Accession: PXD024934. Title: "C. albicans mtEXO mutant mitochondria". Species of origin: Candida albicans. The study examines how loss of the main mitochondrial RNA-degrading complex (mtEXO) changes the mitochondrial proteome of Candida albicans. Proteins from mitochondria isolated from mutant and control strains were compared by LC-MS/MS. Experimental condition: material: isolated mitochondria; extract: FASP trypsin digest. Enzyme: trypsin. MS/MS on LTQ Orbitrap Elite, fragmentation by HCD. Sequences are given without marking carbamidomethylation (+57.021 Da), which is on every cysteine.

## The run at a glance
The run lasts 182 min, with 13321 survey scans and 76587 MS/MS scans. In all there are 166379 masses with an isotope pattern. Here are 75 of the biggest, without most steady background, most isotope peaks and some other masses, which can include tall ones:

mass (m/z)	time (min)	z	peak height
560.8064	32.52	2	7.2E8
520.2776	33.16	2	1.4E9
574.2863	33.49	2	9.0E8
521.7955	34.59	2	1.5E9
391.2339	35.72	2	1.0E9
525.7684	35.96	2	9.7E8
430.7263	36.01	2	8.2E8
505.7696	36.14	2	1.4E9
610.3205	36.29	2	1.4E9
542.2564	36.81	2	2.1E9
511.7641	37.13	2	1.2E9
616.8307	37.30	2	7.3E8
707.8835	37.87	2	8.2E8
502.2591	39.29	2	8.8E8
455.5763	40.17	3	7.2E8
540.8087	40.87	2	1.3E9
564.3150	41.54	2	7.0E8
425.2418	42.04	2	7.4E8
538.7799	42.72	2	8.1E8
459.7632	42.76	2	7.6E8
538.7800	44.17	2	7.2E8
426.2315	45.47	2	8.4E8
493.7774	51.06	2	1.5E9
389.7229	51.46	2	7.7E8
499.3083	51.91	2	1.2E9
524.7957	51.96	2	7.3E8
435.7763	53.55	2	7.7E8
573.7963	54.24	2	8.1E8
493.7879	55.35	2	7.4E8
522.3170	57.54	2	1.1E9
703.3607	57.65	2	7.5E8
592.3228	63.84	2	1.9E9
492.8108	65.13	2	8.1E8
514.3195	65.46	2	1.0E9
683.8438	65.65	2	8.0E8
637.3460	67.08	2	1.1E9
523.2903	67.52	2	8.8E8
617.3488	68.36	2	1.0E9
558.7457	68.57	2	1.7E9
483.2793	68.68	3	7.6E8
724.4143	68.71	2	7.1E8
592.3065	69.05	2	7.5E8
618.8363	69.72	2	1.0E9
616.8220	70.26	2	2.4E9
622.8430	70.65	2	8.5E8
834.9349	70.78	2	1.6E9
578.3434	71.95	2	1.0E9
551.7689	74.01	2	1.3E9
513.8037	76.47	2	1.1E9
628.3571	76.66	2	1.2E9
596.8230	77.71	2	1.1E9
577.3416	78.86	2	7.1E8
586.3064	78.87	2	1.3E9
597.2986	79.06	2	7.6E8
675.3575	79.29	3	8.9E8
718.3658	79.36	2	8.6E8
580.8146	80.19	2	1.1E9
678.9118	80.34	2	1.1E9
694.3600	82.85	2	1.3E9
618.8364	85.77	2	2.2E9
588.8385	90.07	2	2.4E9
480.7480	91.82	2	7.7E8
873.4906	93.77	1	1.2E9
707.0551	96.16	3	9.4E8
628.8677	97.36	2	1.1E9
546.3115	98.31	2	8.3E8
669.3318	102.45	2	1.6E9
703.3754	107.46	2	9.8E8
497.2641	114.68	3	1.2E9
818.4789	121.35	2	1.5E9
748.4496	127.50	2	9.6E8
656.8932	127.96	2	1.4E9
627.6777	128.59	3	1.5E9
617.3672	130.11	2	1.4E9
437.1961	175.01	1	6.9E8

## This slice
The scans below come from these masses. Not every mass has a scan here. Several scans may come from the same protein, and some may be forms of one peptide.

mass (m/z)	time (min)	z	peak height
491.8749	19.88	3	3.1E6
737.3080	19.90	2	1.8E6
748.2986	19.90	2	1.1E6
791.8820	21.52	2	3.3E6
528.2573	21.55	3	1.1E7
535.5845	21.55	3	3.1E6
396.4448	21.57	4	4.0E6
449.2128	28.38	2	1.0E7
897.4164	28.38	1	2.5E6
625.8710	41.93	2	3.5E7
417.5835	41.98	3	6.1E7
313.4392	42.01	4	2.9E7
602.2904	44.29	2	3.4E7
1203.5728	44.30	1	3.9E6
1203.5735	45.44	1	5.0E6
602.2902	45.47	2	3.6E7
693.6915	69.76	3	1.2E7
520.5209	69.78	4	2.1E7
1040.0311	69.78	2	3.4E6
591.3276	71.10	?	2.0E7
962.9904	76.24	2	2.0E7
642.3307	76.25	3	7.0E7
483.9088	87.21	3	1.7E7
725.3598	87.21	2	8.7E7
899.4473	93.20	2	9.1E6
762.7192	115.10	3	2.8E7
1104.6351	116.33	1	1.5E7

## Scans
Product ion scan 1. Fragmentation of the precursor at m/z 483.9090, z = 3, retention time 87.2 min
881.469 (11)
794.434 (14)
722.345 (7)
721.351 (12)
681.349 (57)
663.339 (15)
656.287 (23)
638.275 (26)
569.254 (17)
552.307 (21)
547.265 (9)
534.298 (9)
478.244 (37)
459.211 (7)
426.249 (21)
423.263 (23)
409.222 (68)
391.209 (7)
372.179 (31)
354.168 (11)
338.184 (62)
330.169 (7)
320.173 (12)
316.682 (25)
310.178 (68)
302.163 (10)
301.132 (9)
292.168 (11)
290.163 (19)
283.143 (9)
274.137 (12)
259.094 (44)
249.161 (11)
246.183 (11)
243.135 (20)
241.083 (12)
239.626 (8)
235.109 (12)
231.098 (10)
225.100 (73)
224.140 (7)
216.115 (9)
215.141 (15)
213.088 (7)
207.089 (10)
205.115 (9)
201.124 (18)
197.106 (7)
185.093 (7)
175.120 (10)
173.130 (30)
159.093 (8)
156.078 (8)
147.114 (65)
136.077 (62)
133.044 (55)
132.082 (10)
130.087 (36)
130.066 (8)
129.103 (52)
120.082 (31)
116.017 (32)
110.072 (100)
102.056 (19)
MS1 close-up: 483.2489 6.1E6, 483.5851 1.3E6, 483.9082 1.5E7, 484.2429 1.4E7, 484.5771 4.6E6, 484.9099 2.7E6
Fragment annotation: 147.114 (y1), 310.178 (y2), 423.263 (y3), 552.307 (y4), 681.349 (y5), 794.434 (y6), 881.469 (y7), 225.100 (b2), 338.184 (b3), 409.222 (b4), 205.115 (b4++), 569.254 (b5), 656.287 (b6), 129.103 (y1-H2O), 130.087 (y1-NH3), 292.168 (y2-H2O), 534.298 (y4-H2O), 663.339 (y5-H2O), 207.089 (b2-H2O), 320.173 (b3-H2O), 391.209 (b4-H2O), 638.275 (b6-H2O), 197.106 (a2), 173.130 (internal SI-CO), 201.124 (internal SI), 215.141 (internal LE-CO), 231.098 (internal EE-CO), 241.083 (internal EE-H2O), 243.135 (internal LE), 259.094 (internal EE), 330.169 (internal SLE), 354.168 (internal LEE-H2O), 372.179 (internal LEE), 459.211 (internal SLEE), 102.056 (imm E), 110.072 (imm H), 133.044 (imm C(cam)), 136.077 (imm Y)
Call: HSIACSLEELYK, very strong, 99%
Source protein: Mitochondrial protein import protein MAS5 (YDJ1, A0A8H6BX70)

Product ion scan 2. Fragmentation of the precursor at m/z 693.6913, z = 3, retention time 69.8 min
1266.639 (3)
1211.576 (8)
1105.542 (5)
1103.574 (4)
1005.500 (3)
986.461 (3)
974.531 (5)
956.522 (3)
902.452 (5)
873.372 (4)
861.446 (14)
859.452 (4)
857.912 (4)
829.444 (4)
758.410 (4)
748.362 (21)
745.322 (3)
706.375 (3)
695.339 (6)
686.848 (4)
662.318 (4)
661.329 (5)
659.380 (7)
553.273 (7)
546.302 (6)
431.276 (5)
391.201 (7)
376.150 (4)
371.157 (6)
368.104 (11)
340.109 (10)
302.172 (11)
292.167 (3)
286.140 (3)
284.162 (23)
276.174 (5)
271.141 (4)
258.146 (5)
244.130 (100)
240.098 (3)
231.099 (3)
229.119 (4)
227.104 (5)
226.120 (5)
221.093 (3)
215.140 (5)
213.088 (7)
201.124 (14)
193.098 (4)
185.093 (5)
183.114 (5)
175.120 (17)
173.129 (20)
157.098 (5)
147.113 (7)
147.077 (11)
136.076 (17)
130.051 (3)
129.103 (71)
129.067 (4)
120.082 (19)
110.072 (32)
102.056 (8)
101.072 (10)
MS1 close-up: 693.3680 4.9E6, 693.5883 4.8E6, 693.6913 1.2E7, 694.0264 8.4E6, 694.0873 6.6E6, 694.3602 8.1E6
Fragment annotation: 175.120 (y1), 431.276 (y3), 546.302 (y4), 661.329 (y5), 748.362 (y6), 861.446 (y7), 974.531 (y8), 1103.574 (y9), 1266.639 (y10), 902.452 (y15++), 276.174 (b2), 1105.542 (b9), 553.273 (b9++), 956.522 (y8-H2O), 101.072 (imm Q), 102.056 (imm E), 110.072 (imm H), 120.082 (imm F), 136.076 (imm Y)
Call: FKELSHAYEILSDDQKR, very strong, 99%
Source protein: Mitochondrial protein import protein MAS5 (YDJ1, A0A8H6BX70)

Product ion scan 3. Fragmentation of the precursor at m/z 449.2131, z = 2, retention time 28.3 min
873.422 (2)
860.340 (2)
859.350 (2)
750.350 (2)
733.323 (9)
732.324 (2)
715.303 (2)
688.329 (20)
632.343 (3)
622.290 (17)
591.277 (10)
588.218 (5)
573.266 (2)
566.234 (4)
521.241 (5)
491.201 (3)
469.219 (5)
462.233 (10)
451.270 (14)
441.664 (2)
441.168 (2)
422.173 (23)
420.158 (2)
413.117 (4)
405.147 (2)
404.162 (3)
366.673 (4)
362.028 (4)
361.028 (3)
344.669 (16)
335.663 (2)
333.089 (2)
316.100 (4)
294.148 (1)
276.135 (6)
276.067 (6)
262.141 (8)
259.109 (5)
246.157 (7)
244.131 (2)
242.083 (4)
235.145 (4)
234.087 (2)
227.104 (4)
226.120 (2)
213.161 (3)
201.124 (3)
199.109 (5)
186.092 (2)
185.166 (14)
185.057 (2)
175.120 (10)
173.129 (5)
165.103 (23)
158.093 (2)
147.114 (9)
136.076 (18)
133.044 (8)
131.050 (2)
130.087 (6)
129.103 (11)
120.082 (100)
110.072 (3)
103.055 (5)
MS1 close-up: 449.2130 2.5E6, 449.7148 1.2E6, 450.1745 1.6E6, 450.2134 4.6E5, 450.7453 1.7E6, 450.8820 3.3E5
Fragment annotation: 147.114 (y1), 262.141 (y2), 422.173 (y3), 521.241 (y4), 622.290 (y5), 750.350 (y6), 276.135 (b2), 129.103 (y1-H2O), 130.087 (y1-NH3), 244.131 (y2-H2O), 404.162 (y3-H2O), 405.147 (y3-NH3), 733.323 (y6-NH3), 366.673 (y6-H2O++), 259.109 (b2-NH3), 173.129 (internal TV-CO), 201.124 (internal TV), 276.067 (internal CD), 120.082 (imm F), 133.044 (imm C(cam))
Call: FQTVCDK, very strong, 99%
Source protein: Mitochondrial protein import protein MAS5 (YDJ1, A0A8H6BX70)

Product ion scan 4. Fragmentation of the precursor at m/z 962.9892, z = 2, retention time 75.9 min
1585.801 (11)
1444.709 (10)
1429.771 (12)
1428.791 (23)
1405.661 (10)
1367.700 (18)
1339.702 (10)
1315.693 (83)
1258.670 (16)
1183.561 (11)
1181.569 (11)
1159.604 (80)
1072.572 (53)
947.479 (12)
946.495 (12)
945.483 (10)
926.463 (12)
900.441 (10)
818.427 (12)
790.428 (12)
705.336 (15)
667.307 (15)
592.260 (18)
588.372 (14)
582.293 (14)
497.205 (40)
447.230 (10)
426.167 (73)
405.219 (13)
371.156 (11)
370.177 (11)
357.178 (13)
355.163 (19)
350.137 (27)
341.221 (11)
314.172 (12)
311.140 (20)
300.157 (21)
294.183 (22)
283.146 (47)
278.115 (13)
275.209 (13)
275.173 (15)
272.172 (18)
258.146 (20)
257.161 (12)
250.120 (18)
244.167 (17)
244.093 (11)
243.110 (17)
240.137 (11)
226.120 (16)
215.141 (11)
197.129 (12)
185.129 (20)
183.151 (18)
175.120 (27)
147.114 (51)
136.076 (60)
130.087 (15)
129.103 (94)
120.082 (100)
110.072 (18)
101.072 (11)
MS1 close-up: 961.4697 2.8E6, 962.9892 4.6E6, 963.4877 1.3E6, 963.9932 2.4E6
Fragment annotation: 147.114 (y1), 275.209 (y2), 588.372 (y5), 790.428 (y7), 1072.572 (y10), 1159.604 (y11), 1258.670 (y12), 1315.693 (y13), 1428.791 (y14), 311.140 (b2), 426.167 (b3), 497.205 (b4), 667.307 (b6), 129.103 (y1-H2O), 130.087 (y1-NH3), 283.146 (a2), 185.129 (internal AL), 300.157 (internal DAL), 314.172 (internal AEL), 341.221 (internal ALGV), 350.137 (internal YDA), 357.178 (internal DALG), 120.082 (imm F), 136.076 (imm Y)
Call: FYDALGVSPNASDAELKK, very strong, 99%
Source protein: Mitochondrial protein import protein MAS5 (YDJ1, A0A8H6BX70)

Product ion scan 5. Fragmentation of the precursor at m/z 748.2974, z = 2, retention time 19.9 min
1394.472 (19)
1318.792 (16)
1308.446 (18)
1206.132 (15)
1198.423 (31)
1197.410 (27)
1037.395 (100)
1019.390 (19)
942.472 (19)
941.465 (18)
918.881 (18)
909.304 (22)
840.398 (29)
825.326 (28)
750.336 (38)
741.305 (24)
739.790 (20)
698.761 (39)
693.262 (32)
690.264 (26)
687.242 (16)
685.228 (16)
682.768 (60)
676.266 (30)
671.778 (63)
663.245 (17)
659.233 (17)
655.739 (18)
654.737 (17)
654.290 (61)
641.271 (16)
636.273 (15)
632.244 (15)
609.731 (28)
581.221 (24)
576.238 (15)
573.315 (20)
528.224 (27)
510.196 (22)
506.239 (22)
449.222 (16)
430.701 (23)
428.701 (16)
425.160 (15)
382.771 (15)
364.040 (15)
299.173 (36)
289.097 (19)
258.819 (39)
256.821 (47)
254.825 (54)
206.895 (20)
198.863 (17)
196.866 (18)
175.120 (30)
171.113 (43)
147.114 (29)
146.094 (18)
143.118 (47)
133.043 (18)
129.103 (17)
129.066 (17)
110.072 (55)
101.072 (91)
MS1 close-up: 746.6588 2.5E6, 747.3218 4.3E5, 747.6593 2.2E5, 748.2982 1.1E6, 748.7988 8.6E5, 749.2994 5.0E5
Fragment annotation: 147.114 (y1), 449.222 (y4), 506.239 (y5), 1037.395 (y9), 1197.410 (y10), 663.245 (y11++), 698.761 (y12++), 171.113 (b2), 299.173 (b3), 693.262 (b6), 581.221 (b10++), 609.731 (b11++), 129.103 (y1-H2O), 1019.390 (y9-H2O), 510.196 (y9-H2O++), 1308.446 (y11-NH3), 654.737 (y11-NH3++), 143.118 (a2), 739.790 (p-NH3++), 101.072 (imm Q), 110.072 (imm H), 133.043 (imm C(cam)), 1198.423 (y10 M+1)
Call: VAQCPDCHGNGMK and a sodium ion in place of a proton (+21.982 Da), position not fixed by the fragments, strong, 90%
Source protein: Mitochondrial protein import protein MAS5 (YDJ1, A0A8H6BX70)

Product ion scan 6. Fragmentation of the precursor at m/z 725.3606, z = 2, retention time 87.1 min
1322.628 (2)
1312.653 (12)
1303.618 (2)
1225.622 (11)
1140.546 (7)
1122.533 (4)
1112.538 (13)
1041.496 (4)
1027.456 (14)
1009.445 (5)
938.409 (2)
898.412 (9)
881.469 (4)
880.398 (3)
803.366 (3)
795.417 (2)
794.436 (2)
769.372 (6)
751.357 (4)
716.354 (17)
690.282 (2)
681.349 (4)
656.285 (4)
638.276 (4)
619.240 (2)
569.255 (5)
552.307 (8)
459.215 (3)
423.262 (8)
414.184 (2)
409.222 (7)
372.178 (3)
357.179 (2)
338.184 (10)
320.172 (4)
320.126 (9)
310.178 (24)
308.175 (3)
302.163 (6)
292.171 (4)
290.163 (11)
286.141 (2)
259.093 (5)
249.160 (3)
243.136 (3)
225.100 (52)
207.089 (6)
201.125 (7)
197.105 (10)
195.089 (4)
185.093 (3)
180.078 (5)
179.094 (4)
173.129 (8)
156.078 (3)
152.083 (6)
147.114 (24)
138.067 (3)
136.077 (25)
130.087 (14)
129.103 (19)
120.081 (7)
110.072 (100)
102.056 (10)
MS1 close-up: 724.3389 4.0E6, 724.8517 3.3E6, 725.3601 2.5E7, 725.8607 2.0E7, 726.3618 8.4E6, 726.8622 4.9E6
The same neutral mass as scan 1, at another charge and at about the same time. The peaks in common include that scan's b6, y1, y2, y3, y4, y5, y6 and y7.
Fragment annotation: 147.114 (y1), 310.178 (y2), 423.262 (y3), 552.307 (y4), 681.349 (y5), 794.436 (y6), 881.469 (y7), 1041.496 (y8), 1112.538 (y9), 1225.622 (y10), 1312.653 (y11), 225.100 (b2), 338.184 (b3), 409.222 (b4), 569.255 (b5), 656.285 (b6), 769.372 (b7), 898.412 (b8), 1027.456 (b9), 1140.546 (b10), 129.103 (y1-H2O), 130.087 (y1-NH3), 207.089 (b2-H2O), 320.172 (b3-H2O), 638.276 (b6-H2O), 751.357 (b7-H2O), 880.398 (b8-H2O), 1009.445 (b9-H2O), 1122.533 (b10-H2O), 197.105 (a2), 716.354 (p-H2O++), 173.129 (internal SI-CO), 201.125 (internal SI), 243.136 (internal LE), 259.093 (internal EE), 372.178 (internal LEE), 102.056 (imm E), 110.072 (imm H), 136.077 (imm Y)
Call: HSIACSLEELYK, very strong, 99%
Source protein: Mitochondrial protein import protein MAS5 (YDJ1, A0A8H6BX70)

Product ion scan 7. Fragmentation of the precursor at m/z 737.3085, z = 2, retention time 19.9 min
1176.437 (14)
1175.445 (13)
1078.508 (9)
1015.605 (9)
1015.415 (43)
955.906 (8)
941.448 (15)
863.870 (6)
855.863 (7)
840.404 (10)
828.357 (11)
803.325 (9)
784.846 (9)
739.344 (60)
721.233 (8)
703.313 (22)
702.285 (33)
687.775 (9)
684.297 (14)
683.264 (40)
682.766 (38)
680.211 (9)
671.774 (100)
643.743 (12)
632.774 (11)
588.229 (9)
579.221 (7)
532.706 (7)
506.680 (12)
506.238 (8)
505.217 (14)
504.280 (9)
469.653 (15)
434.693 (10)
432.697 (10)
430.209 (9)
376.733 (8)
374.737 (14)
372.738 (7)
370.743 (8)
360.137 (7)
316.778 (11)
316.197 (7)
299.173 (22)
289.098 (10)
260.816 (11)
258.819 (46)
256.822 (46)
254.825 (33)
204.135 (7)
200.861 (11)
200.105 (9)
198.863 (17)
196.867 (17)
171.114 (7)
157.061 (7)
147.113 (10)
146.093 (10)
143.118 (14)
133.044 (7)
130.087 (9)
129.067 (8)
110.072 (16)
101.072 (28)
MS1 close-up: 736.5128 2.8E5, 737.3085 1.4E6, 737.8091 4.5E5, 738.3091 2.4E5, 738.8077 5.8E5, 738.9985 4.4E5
Relative to scan 5, the neutral mass is about 21.98 Da lighter. Shared peaks include scan 5's b2, b3, y1 and y5. Moved by the same mass, divided by the ion's charge: scan 5's y9 to 1015.415, y10 to 1175.445, y12++ to 687.775.
Fragment annotation: 147.113 (y1), 506.238 (y5), 803.325 (y7), 1015.415 (y9), 1175.445 (y10), 588.229 (y10++), 687.775 (y12++), 171.114 (b2), 299.173 (b3), 130.087 (y1-NH3), 579.221 (y10-H2O++), 643.743 (y11-NH3++), 143.118 (a2), 101.072 (imm Q), 110.072 (imm H), 133.044 (imm C(cam))
Call: VAQCPDCHGNGMK, very strong, 99%
Source protein: Mitochondrial protein import protein MAS5 (YDJ1, A0A8H6BX70)

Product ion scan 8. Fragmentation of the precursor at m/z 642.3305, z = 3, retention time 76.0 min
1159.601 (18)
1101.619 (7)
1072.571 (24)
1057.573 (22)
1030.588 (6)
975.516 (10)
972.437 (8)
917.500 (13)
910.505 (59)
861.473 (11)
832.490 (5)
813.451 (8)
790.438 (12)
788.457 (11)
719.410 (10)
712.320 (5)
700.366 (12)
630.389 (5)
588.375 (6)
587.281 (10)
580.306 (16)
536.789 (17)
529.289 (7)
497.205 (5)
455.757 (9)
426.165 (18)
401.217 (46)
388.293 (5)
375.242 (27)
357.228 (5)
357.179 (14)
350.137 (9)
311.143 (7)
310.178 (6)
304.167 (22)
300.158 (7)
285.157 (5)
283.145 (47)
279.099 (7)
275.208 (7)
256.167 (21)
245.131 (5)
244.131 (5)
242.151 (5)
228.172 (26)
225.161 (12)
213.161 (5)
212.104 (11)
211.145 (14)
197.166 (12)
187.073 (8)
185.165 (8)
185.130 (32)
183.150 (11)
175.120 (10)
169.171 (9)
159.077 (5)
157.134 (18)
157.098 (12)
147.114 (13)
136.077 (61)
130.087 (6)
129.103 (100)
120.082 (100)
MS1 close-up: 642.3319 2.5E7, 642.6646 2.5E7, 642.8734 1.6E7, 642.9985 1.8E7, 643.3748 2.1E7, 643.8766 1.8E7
Same neutral mass as scan 4, at another charge and at about the same time. Recurring here: scan 4's b3, b4, y1, y2, y5, y7, y10 and y11.
Fragment annotation: 147.114 (y1), 275.208 (y2), 388.293 (y3), 588.375 (y5), 790.438 (y7), 861.473 (y8), 975.516 (y9), 1072.571 (y10), 536.789 (y10++), 1159.601 (y11), 580.306 (y11++), 311.143 (b2), 426.165 (b3), 497.205 (b4), 129.103 (y1-H2O), 130.087 (y1-NH3), 283.145 (a2), 242.151 (internal ALG), 244.131 (internal GVS), 300.158 (internal DAL), 350.137 (internal YDA), 357.179 (internal DALG), 120.082 (imm F), 136.077 (imm Y)
Call: FYDALGVSPNASDAELKK, very strong, 99%
Source protein: Mitochondrial protein import protein MAS5 (YDJ1, A0A8H6BX70)

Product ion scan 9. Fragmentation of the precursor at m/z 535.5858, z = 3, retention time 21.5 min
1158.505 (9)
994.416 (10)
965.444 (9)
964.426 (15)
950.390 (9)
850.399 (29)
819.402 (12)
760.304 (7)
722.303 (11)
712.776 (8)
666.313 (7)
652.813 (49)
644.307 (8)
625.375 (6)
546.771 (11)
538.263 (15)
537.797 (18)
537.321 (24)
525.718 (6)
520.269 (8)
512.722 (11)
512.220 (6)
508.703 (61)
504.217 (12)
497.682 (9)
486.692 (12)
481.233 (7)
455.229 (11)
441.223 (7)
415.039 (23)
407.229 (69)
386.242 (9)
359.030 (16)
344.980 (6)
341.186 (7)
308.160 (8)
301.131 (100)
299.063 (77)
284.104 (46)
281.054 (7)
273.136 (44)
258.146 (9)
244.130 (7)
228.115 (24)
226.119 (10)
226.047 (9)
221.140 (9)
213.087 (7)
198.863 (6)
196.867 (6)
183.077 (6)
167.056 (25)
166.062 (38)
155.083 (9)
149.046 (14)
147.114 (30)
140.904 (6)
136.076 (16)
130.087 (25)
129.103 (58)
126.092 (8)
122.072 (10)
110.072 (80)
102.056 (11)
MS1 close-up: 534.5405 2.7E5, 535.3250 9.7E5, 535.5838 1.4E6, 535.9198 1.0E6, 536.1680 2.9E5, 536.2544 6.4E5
Fragment annotation: 147.114 (y1), 666.313 (y6), 850.399 (y8), 546.771 (y10++), 652.813 (y12++), 481.233 (y13+++), 301.131 (b2), 129.103 (y1-H2O), 130.087 (y1-NH3), 538.263 (y10-NH3++), 644.307 (y12-NH3++), 273.136 (a2), 341.186 (internal PDK), 455.229 (internal PDKN), 102.056 (imm E), 110.072 (imm H), 136.076 (imm Y)
Call: YHPDKNPSPEAAEK, carrying a sodium ion in place of a proton (+21.982 Da) at an undetermined site, weak, 40%
Source protein: Mitochondrial protein import protein MAS5 (YDJ1, A0A8H6BX70), if the peptide is right

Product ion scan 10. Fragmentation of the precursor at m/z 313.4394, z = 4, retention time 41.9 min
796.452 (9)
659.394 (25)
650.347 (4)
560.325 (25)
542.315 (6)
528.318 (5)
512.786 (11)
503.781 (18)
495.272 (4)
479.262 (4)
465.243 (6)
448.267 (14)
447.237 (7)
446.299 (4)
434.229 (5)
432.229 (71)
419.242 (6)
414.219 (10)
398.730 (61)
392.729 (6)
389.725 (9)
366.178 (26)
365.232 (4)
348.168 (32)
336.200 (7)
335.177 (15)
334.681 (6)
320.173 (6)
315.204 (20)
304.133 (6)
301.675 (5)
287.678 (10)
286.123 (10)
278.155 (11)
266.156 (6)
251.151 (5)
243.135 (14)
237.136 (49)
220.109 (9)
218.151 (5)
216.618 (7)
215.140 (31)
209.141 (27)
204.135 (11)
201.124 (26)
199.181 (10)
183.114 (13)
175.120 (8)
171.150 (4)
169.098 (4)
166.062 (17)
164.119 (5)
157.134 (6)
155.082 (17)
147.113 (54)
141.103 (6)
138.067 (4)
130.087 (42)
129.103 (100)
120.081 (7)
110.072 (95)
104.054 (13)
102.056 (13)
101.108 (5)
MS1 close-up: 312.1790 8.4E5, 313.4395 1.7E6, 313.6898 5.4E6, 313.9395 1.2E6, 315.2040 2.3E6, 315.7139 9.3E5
Fragment annotation: 147.113 (y1), 278.155 (y2), 335.177 (y3), 432.229 (y4), 216.618 (y4++), 560.325 (y5), 659.394 (y6), 796.452 (y7), 398.730 (y7++), 266.156 (y7+++), 448.267 (y8++), 512.786 (y9++), 129.103 (y1-H2O), 130.087 (y1-NH3), 414.219 (y4-H2O), 503.781 (y9-H2O++), 199.181 (a2), 155.082 (internal PG), 209.141 (internal VH-CO), 215.140 (internal LE-CO), 237.136 (internal VH), 243.135 (internal LE), 286.123 (internal PGM), 348.168 (internal EVH-H2O), 365.232 (internal HVK), 366.178 (internal EVH), 479.262 (internal LEVH), 101.108 (imm K), 102.056 (imm E), 104.054 (imm M), 110.072 (imm H)
Call: ILEVHVKPGMK, very strong, 99%
Source protein: Mitochondrial protein import protein MAS5 (YDJ1, A0A8H6BX70)

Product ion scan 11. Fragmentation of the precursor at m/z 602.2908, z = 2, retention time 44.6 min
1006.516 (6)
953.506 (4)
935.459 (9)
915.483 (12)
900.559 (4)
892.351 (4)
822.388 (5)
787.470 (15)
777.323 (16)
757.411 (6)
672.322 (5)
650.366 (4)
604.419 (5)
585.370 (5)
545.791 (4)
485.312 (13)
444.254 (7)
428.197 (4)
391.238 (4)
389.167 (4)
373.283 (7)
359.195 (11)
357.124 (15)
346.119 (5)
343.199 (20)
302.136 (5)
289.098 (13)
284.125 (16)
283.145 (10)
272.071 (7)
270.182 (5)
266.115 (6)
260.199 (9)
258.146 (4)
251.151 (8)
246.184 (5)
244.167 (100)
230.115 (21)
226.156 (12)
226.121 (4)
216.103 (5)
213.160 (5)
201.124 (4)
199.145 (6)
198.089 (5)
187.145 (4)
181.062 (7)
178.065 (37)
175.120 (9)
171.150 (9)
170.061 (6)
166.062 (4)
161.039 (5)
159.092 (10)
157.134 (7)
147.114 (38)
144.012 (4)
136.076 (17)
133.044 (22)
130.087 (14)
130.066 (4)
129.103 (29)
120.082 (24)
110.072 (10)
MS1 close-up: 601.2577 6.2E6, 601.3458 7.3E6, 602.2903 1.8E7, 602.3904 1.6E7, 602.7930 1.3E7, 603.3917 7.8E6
Fragment annotation: 147.114 (y1), 244.167 (y2), 359.195 (y3), 757.411 (y7), 915.483 (y9), 289.098 (b2), 346.119 (b3), 129.103 (y1-H2O), 130.087 (y1-NH3), 226.156 (y2-H2O), 272.071 (b2-NH3), 133.044 (a1)
Call: CQGTGDLIDPK, very strong, 99%
Source protein: Mitochondrial protein import protein MAS5 (YDJ1, A0A8H6BX70)

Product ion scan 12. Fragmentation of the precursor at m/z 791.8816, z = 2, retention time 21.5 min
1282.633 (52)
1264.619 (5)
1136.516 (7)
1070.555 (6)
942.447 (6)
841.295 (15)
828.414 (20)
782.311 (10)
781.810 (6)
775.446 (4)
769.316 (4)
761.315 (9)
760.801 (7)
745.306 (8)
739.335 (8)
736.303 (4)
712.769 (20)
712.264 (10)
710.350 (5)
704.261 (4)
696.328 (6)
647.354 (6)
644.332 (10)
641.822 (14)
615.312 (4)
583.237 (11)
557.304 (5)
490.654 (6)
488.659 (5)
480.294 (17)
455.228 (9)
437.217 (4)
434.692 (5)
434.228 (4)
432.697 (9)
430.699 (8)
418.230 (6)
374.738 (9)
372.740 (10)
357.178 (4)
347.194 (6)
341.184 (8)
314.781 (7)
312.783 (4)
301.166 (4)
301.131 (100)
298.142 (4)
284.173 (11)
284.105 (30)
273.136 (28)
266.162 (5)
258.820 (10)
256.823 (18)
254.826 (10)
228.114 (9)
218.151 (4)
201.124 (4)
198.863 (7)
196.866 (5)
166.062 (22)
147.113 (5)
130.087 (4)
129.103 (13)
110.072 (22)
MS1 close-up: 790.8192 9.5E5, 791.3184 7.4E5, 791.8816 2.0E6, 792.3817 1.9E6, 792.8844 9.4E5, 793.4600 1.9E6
Fragment annotation: 147.113 (y1), 347.194 (y3), 418.230 (y4), 644.332 (y6), 828.414 (y8), 942.447 (y9), 1070.555 (y10), 1282.633 (y12), 641.822 (y12++), 710.350 (y13++), 301.131 (b2), 129.103 (y1-H2O), 130.087 (y1-NH3), 357.178 (y7-H2O++), 1264.619 (y12-H2O), 273.136 (a2), 298.142 (internal PEA), 341.184 (internal PDK), 455.228 (internal PDKN), 110.072 (imm H)
Call: YHPDKNPSPEAAEK, very strong, 98%
Source protein: Mitochondrial protein import protein MAS5 (YDJ1, A0A8H6BX70)

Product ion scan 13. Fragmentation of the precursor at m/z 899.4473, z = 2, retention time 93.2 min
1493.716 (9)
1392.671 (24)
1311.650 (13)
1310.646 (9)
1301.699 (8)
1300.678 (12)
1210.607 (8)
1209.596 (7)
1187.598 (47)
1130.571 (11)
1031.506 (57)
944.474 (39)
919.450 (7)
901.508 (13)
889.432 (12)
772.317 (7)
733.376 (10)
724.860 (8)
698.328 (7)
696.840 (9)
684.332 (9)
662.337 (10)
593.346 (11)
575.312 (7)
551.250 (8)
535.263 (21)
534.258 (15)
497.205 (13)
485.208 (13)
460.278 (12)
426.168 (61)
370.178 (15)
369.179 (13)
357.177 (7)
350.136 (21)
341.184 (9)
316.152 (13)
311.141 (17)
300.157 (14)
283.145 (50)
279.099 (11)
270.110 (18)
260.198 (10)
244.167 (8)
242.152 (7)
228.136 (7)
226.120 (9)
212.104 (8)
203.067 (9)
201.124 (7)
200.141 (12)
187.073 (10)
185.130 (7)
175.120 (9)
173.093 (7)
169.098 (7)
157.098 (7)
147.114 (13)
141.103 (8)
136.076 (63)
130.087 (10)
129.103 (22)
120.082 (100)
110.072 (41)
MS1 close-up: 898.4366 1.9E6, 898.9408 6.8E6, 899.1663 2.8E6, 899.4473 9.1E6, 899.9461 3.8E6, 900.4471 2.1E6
Fragment annotation: 147.114 (y1), 260.198 (y2), 460.278 (y4), 575.312 (y5), 662.337 (y6), 733.376 (y7), 944.474 (y9), 1031.506 (y10), 1130.571 (y11), 1187.598 (y12), 1300.678 (y13), 311.141 (b2), 426.168 (b3), 497.205 (b4), 129.103 (y1-H2O), 130.087 (y1-NH3), 283.145 (a2), 157.098 (internal GV), 185.130 (internal AL), 187.073 (internal DA), 203.067 (internal SD), 212.104 (internal PN), 242.152 (internal ALG), 279.099 (internal YD), 300.157 (internal DAL), 341.184 (internal GVSP), 350.136 (internal YDA), 357.177 (internal DALG), 120.082 (imm F), 136.076 (imm Y)
Call: FYDALGVSPNASDAELK isolated at M+1, very strong, 99%
Source protein: Mitochondrial protein import protein MAS5 (YDJ1, A0A8H6BX70)

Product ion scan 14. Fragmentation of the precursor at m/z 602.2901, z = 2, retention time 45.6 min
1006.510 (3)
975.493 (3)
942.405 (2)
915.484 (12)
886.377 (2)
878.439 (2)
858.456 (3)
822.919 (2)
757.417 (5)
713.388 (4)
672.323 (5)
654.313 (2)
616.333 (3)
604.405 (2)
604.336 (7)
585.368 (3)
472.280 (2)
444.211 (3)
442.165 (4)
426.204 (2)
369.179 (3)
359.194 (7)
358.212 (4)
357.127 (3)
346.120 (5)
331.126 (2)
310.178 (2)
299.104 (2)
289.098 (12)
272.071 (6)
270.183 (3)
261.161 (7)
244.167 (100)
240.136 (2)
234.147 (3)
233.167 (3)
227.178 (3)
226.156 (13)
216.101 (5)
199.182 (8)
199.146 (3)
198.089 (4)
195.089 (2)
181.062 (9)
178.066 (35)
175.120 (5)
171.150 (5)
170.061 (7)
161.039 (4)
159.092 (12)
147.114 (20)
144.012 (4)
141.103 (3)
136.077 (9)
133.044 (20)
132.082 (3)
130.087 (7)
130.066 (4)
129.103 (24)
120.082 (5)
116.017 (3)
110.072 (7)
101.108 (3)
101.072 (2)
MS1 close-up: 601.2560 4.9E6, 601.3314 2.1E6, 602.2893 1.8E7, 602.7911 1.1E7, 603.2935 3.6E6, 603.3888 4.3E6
Same precursor as scan 11. Shared peaks include that scan's b2, b3, y1, y2, y3, y7 and y9.
Fragment annotation: 147.114 (y1), 244.167 (y2), 359.194 (y3), 472.280 (y4), 585.368 (y5), 757.417 (y7), 858.456 (y8), 915.484 (y9), 289.098 (b2), 346.120 (b3), 129.103 (y1-H2O), 130.087 (y1-NH3), 226.156 (y2-H2O), 272.071 (b2-NH3), 942.405 (b9-H2O), 133.044 (a1), 198.089 (internal GTG-H2O), 199.182 (internal LI-CO), 216.101 (internal GTG), 227.178 (internal LI), 331.126 (internal GTGD), 101.072 (imm Q), 101.108 (imm K)
Call: CQGTGDLIDPK, very strong, 99%
Source protein: Mitochondrial protein import protein MAS5 (YDJ1, A0A8H6BX70)

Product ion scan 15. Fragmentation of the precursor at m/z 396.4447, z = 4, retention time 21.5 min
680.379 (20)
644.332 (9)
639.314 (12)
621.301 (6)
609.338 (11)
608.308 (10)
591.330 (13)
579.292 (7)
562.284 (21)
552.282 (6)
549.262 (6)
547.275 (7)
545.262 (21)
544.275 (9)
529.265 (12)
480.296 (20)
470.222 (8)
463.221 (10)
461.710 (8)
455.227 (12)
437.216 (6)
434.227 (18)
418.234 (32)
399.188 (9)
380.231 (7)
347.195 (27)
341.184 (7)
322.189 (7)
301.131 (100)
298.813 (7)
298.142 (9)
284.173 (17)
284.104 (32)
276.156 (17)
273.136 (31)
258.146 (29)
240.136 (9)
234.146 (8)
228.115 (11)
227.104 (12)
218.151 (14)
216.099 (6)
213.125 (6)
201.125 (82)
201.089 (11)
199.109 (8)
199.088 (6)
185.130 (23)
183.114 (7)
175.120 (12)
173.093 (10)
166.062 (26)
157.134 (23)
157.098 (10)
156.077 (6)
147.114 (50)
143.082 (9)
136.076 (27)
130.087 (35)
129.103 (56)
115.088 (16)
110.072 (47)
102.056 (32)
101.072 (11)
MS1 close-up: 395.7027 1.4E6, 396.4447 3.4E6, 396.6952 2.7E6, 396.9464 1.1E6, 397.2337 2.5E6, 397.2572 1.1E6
The same neutral mass as scan 12, at another charge and at about the same time. Recurring here: scan 12's b2, y1, y3, y4 and y6.
Fragment annotation: 147.114 (y1), 276.156 (y2), 347.195 (y3), 418.234 (y4), 547.275 (y5), 644.332 (y6), 301.131 (b2), 470.222 (b8++), 129.103 (y1-H2O), 130.087 (y1-NH3), 258.146 (y2-H2O), 529.265 (y5-H2O), 463.221 (y9-NH3++), 461.710 (b8-NH3++), 273.136 (a2), 298.142 (internal PEA), 341.184 (internal PDK), 455.227 (internal PDKN), 552.282 (internal PDKNP), 639.314 (internal PDKNPS), 102.056 (imm E), 110.072 (imm H), 136.076 (imm Y)
Call: YHPDKNPSPEAAEK, very strong, 99%
Source protein: Mitochondrial protein import protein MAS5 (YDJ1, A0A8H6BX70)

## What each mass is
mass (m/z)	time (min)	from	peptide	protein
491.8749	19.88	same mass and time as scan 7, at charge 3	VAQCPDCHGNGMK	YDJ1
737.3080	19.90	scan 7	VAQCPDCHGNGMK	YDJ1
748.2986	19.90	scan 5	VAQCPDCHGNGMK plus a sodium ion in place of a proton (+21.982 Da), site not determined	YDJ1
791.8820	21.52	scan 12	YHPDKNPSPEAAEK	YDJ1
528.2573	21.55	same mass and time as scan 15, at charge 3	YHPDKNPSPEAAEK	YDJ1
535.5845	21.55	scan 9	YHPDKNPSPEAAEK, carrying a sodium ion in place of a proton (+21.982 Da) at an undetermined site (only a guess)	YDJ1, if the peptide is right
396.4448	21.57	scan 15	YHPDKNPSPEAAEK	YDJ1
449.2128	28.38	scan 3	FQTVCDK	YDJ1
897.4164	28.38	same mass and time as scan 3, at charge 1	FQTVCDK	YDJ1
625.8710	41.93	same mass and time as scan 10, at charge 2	ILEVHVKPGMK	YDJ1
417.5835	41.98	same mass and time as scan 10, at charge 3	ILEVHVKPGMK	YDJ1
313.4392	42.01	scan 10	ILEVHVKPGMK	YDJ1
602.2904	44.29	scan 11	CQGTGDLIDPK	YDJ1
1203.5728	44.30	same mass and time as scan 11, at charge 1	CQGTGDLIDPK	YDJ1
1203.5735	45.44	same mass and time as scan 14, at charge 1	CQGTGDLIDPK	YDJ1
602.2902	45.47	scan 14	CQGTGDLIDPK	YDJ1
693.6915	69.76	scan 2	FKELSHAYEILSDDQKR	YDJ1
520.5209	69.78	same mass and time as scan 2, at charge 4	FKELSHAYEILSDDQKR	YDJ1
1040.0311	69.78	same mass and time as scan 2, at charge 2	FKELSHAYEILSDDQKR	YDJ1
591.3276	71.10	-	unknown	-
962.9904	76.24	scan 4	FYDALGVSPNASDAELKK	YDJ1
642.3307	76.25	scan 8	FYDALGVSPNASDAELKK	YDJ1
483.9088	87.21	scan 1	HSIACSLEELYK	YDJ1
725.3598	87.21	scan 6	HSIACSLEELYK	YDJ1
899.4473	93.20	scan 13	FYDALGVSPNASDAELK isolated at M+1	YDJ1
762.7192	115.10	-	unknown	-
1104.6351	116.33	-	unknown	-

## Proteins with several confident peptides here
- Scans 1, 2, 3, 4, 5, 6, 7, 8, 10, 11, 12, 13, 14 and 15: 9 peptides of Mitochondrial protein import protein MAS5 (YDJ1, A0A8H6BX70). These scans cover residues 7-24, 33-63, 113-124, 151-163, 176-193 and 210-220 of its 393 residues. Scan 9 may belong here too.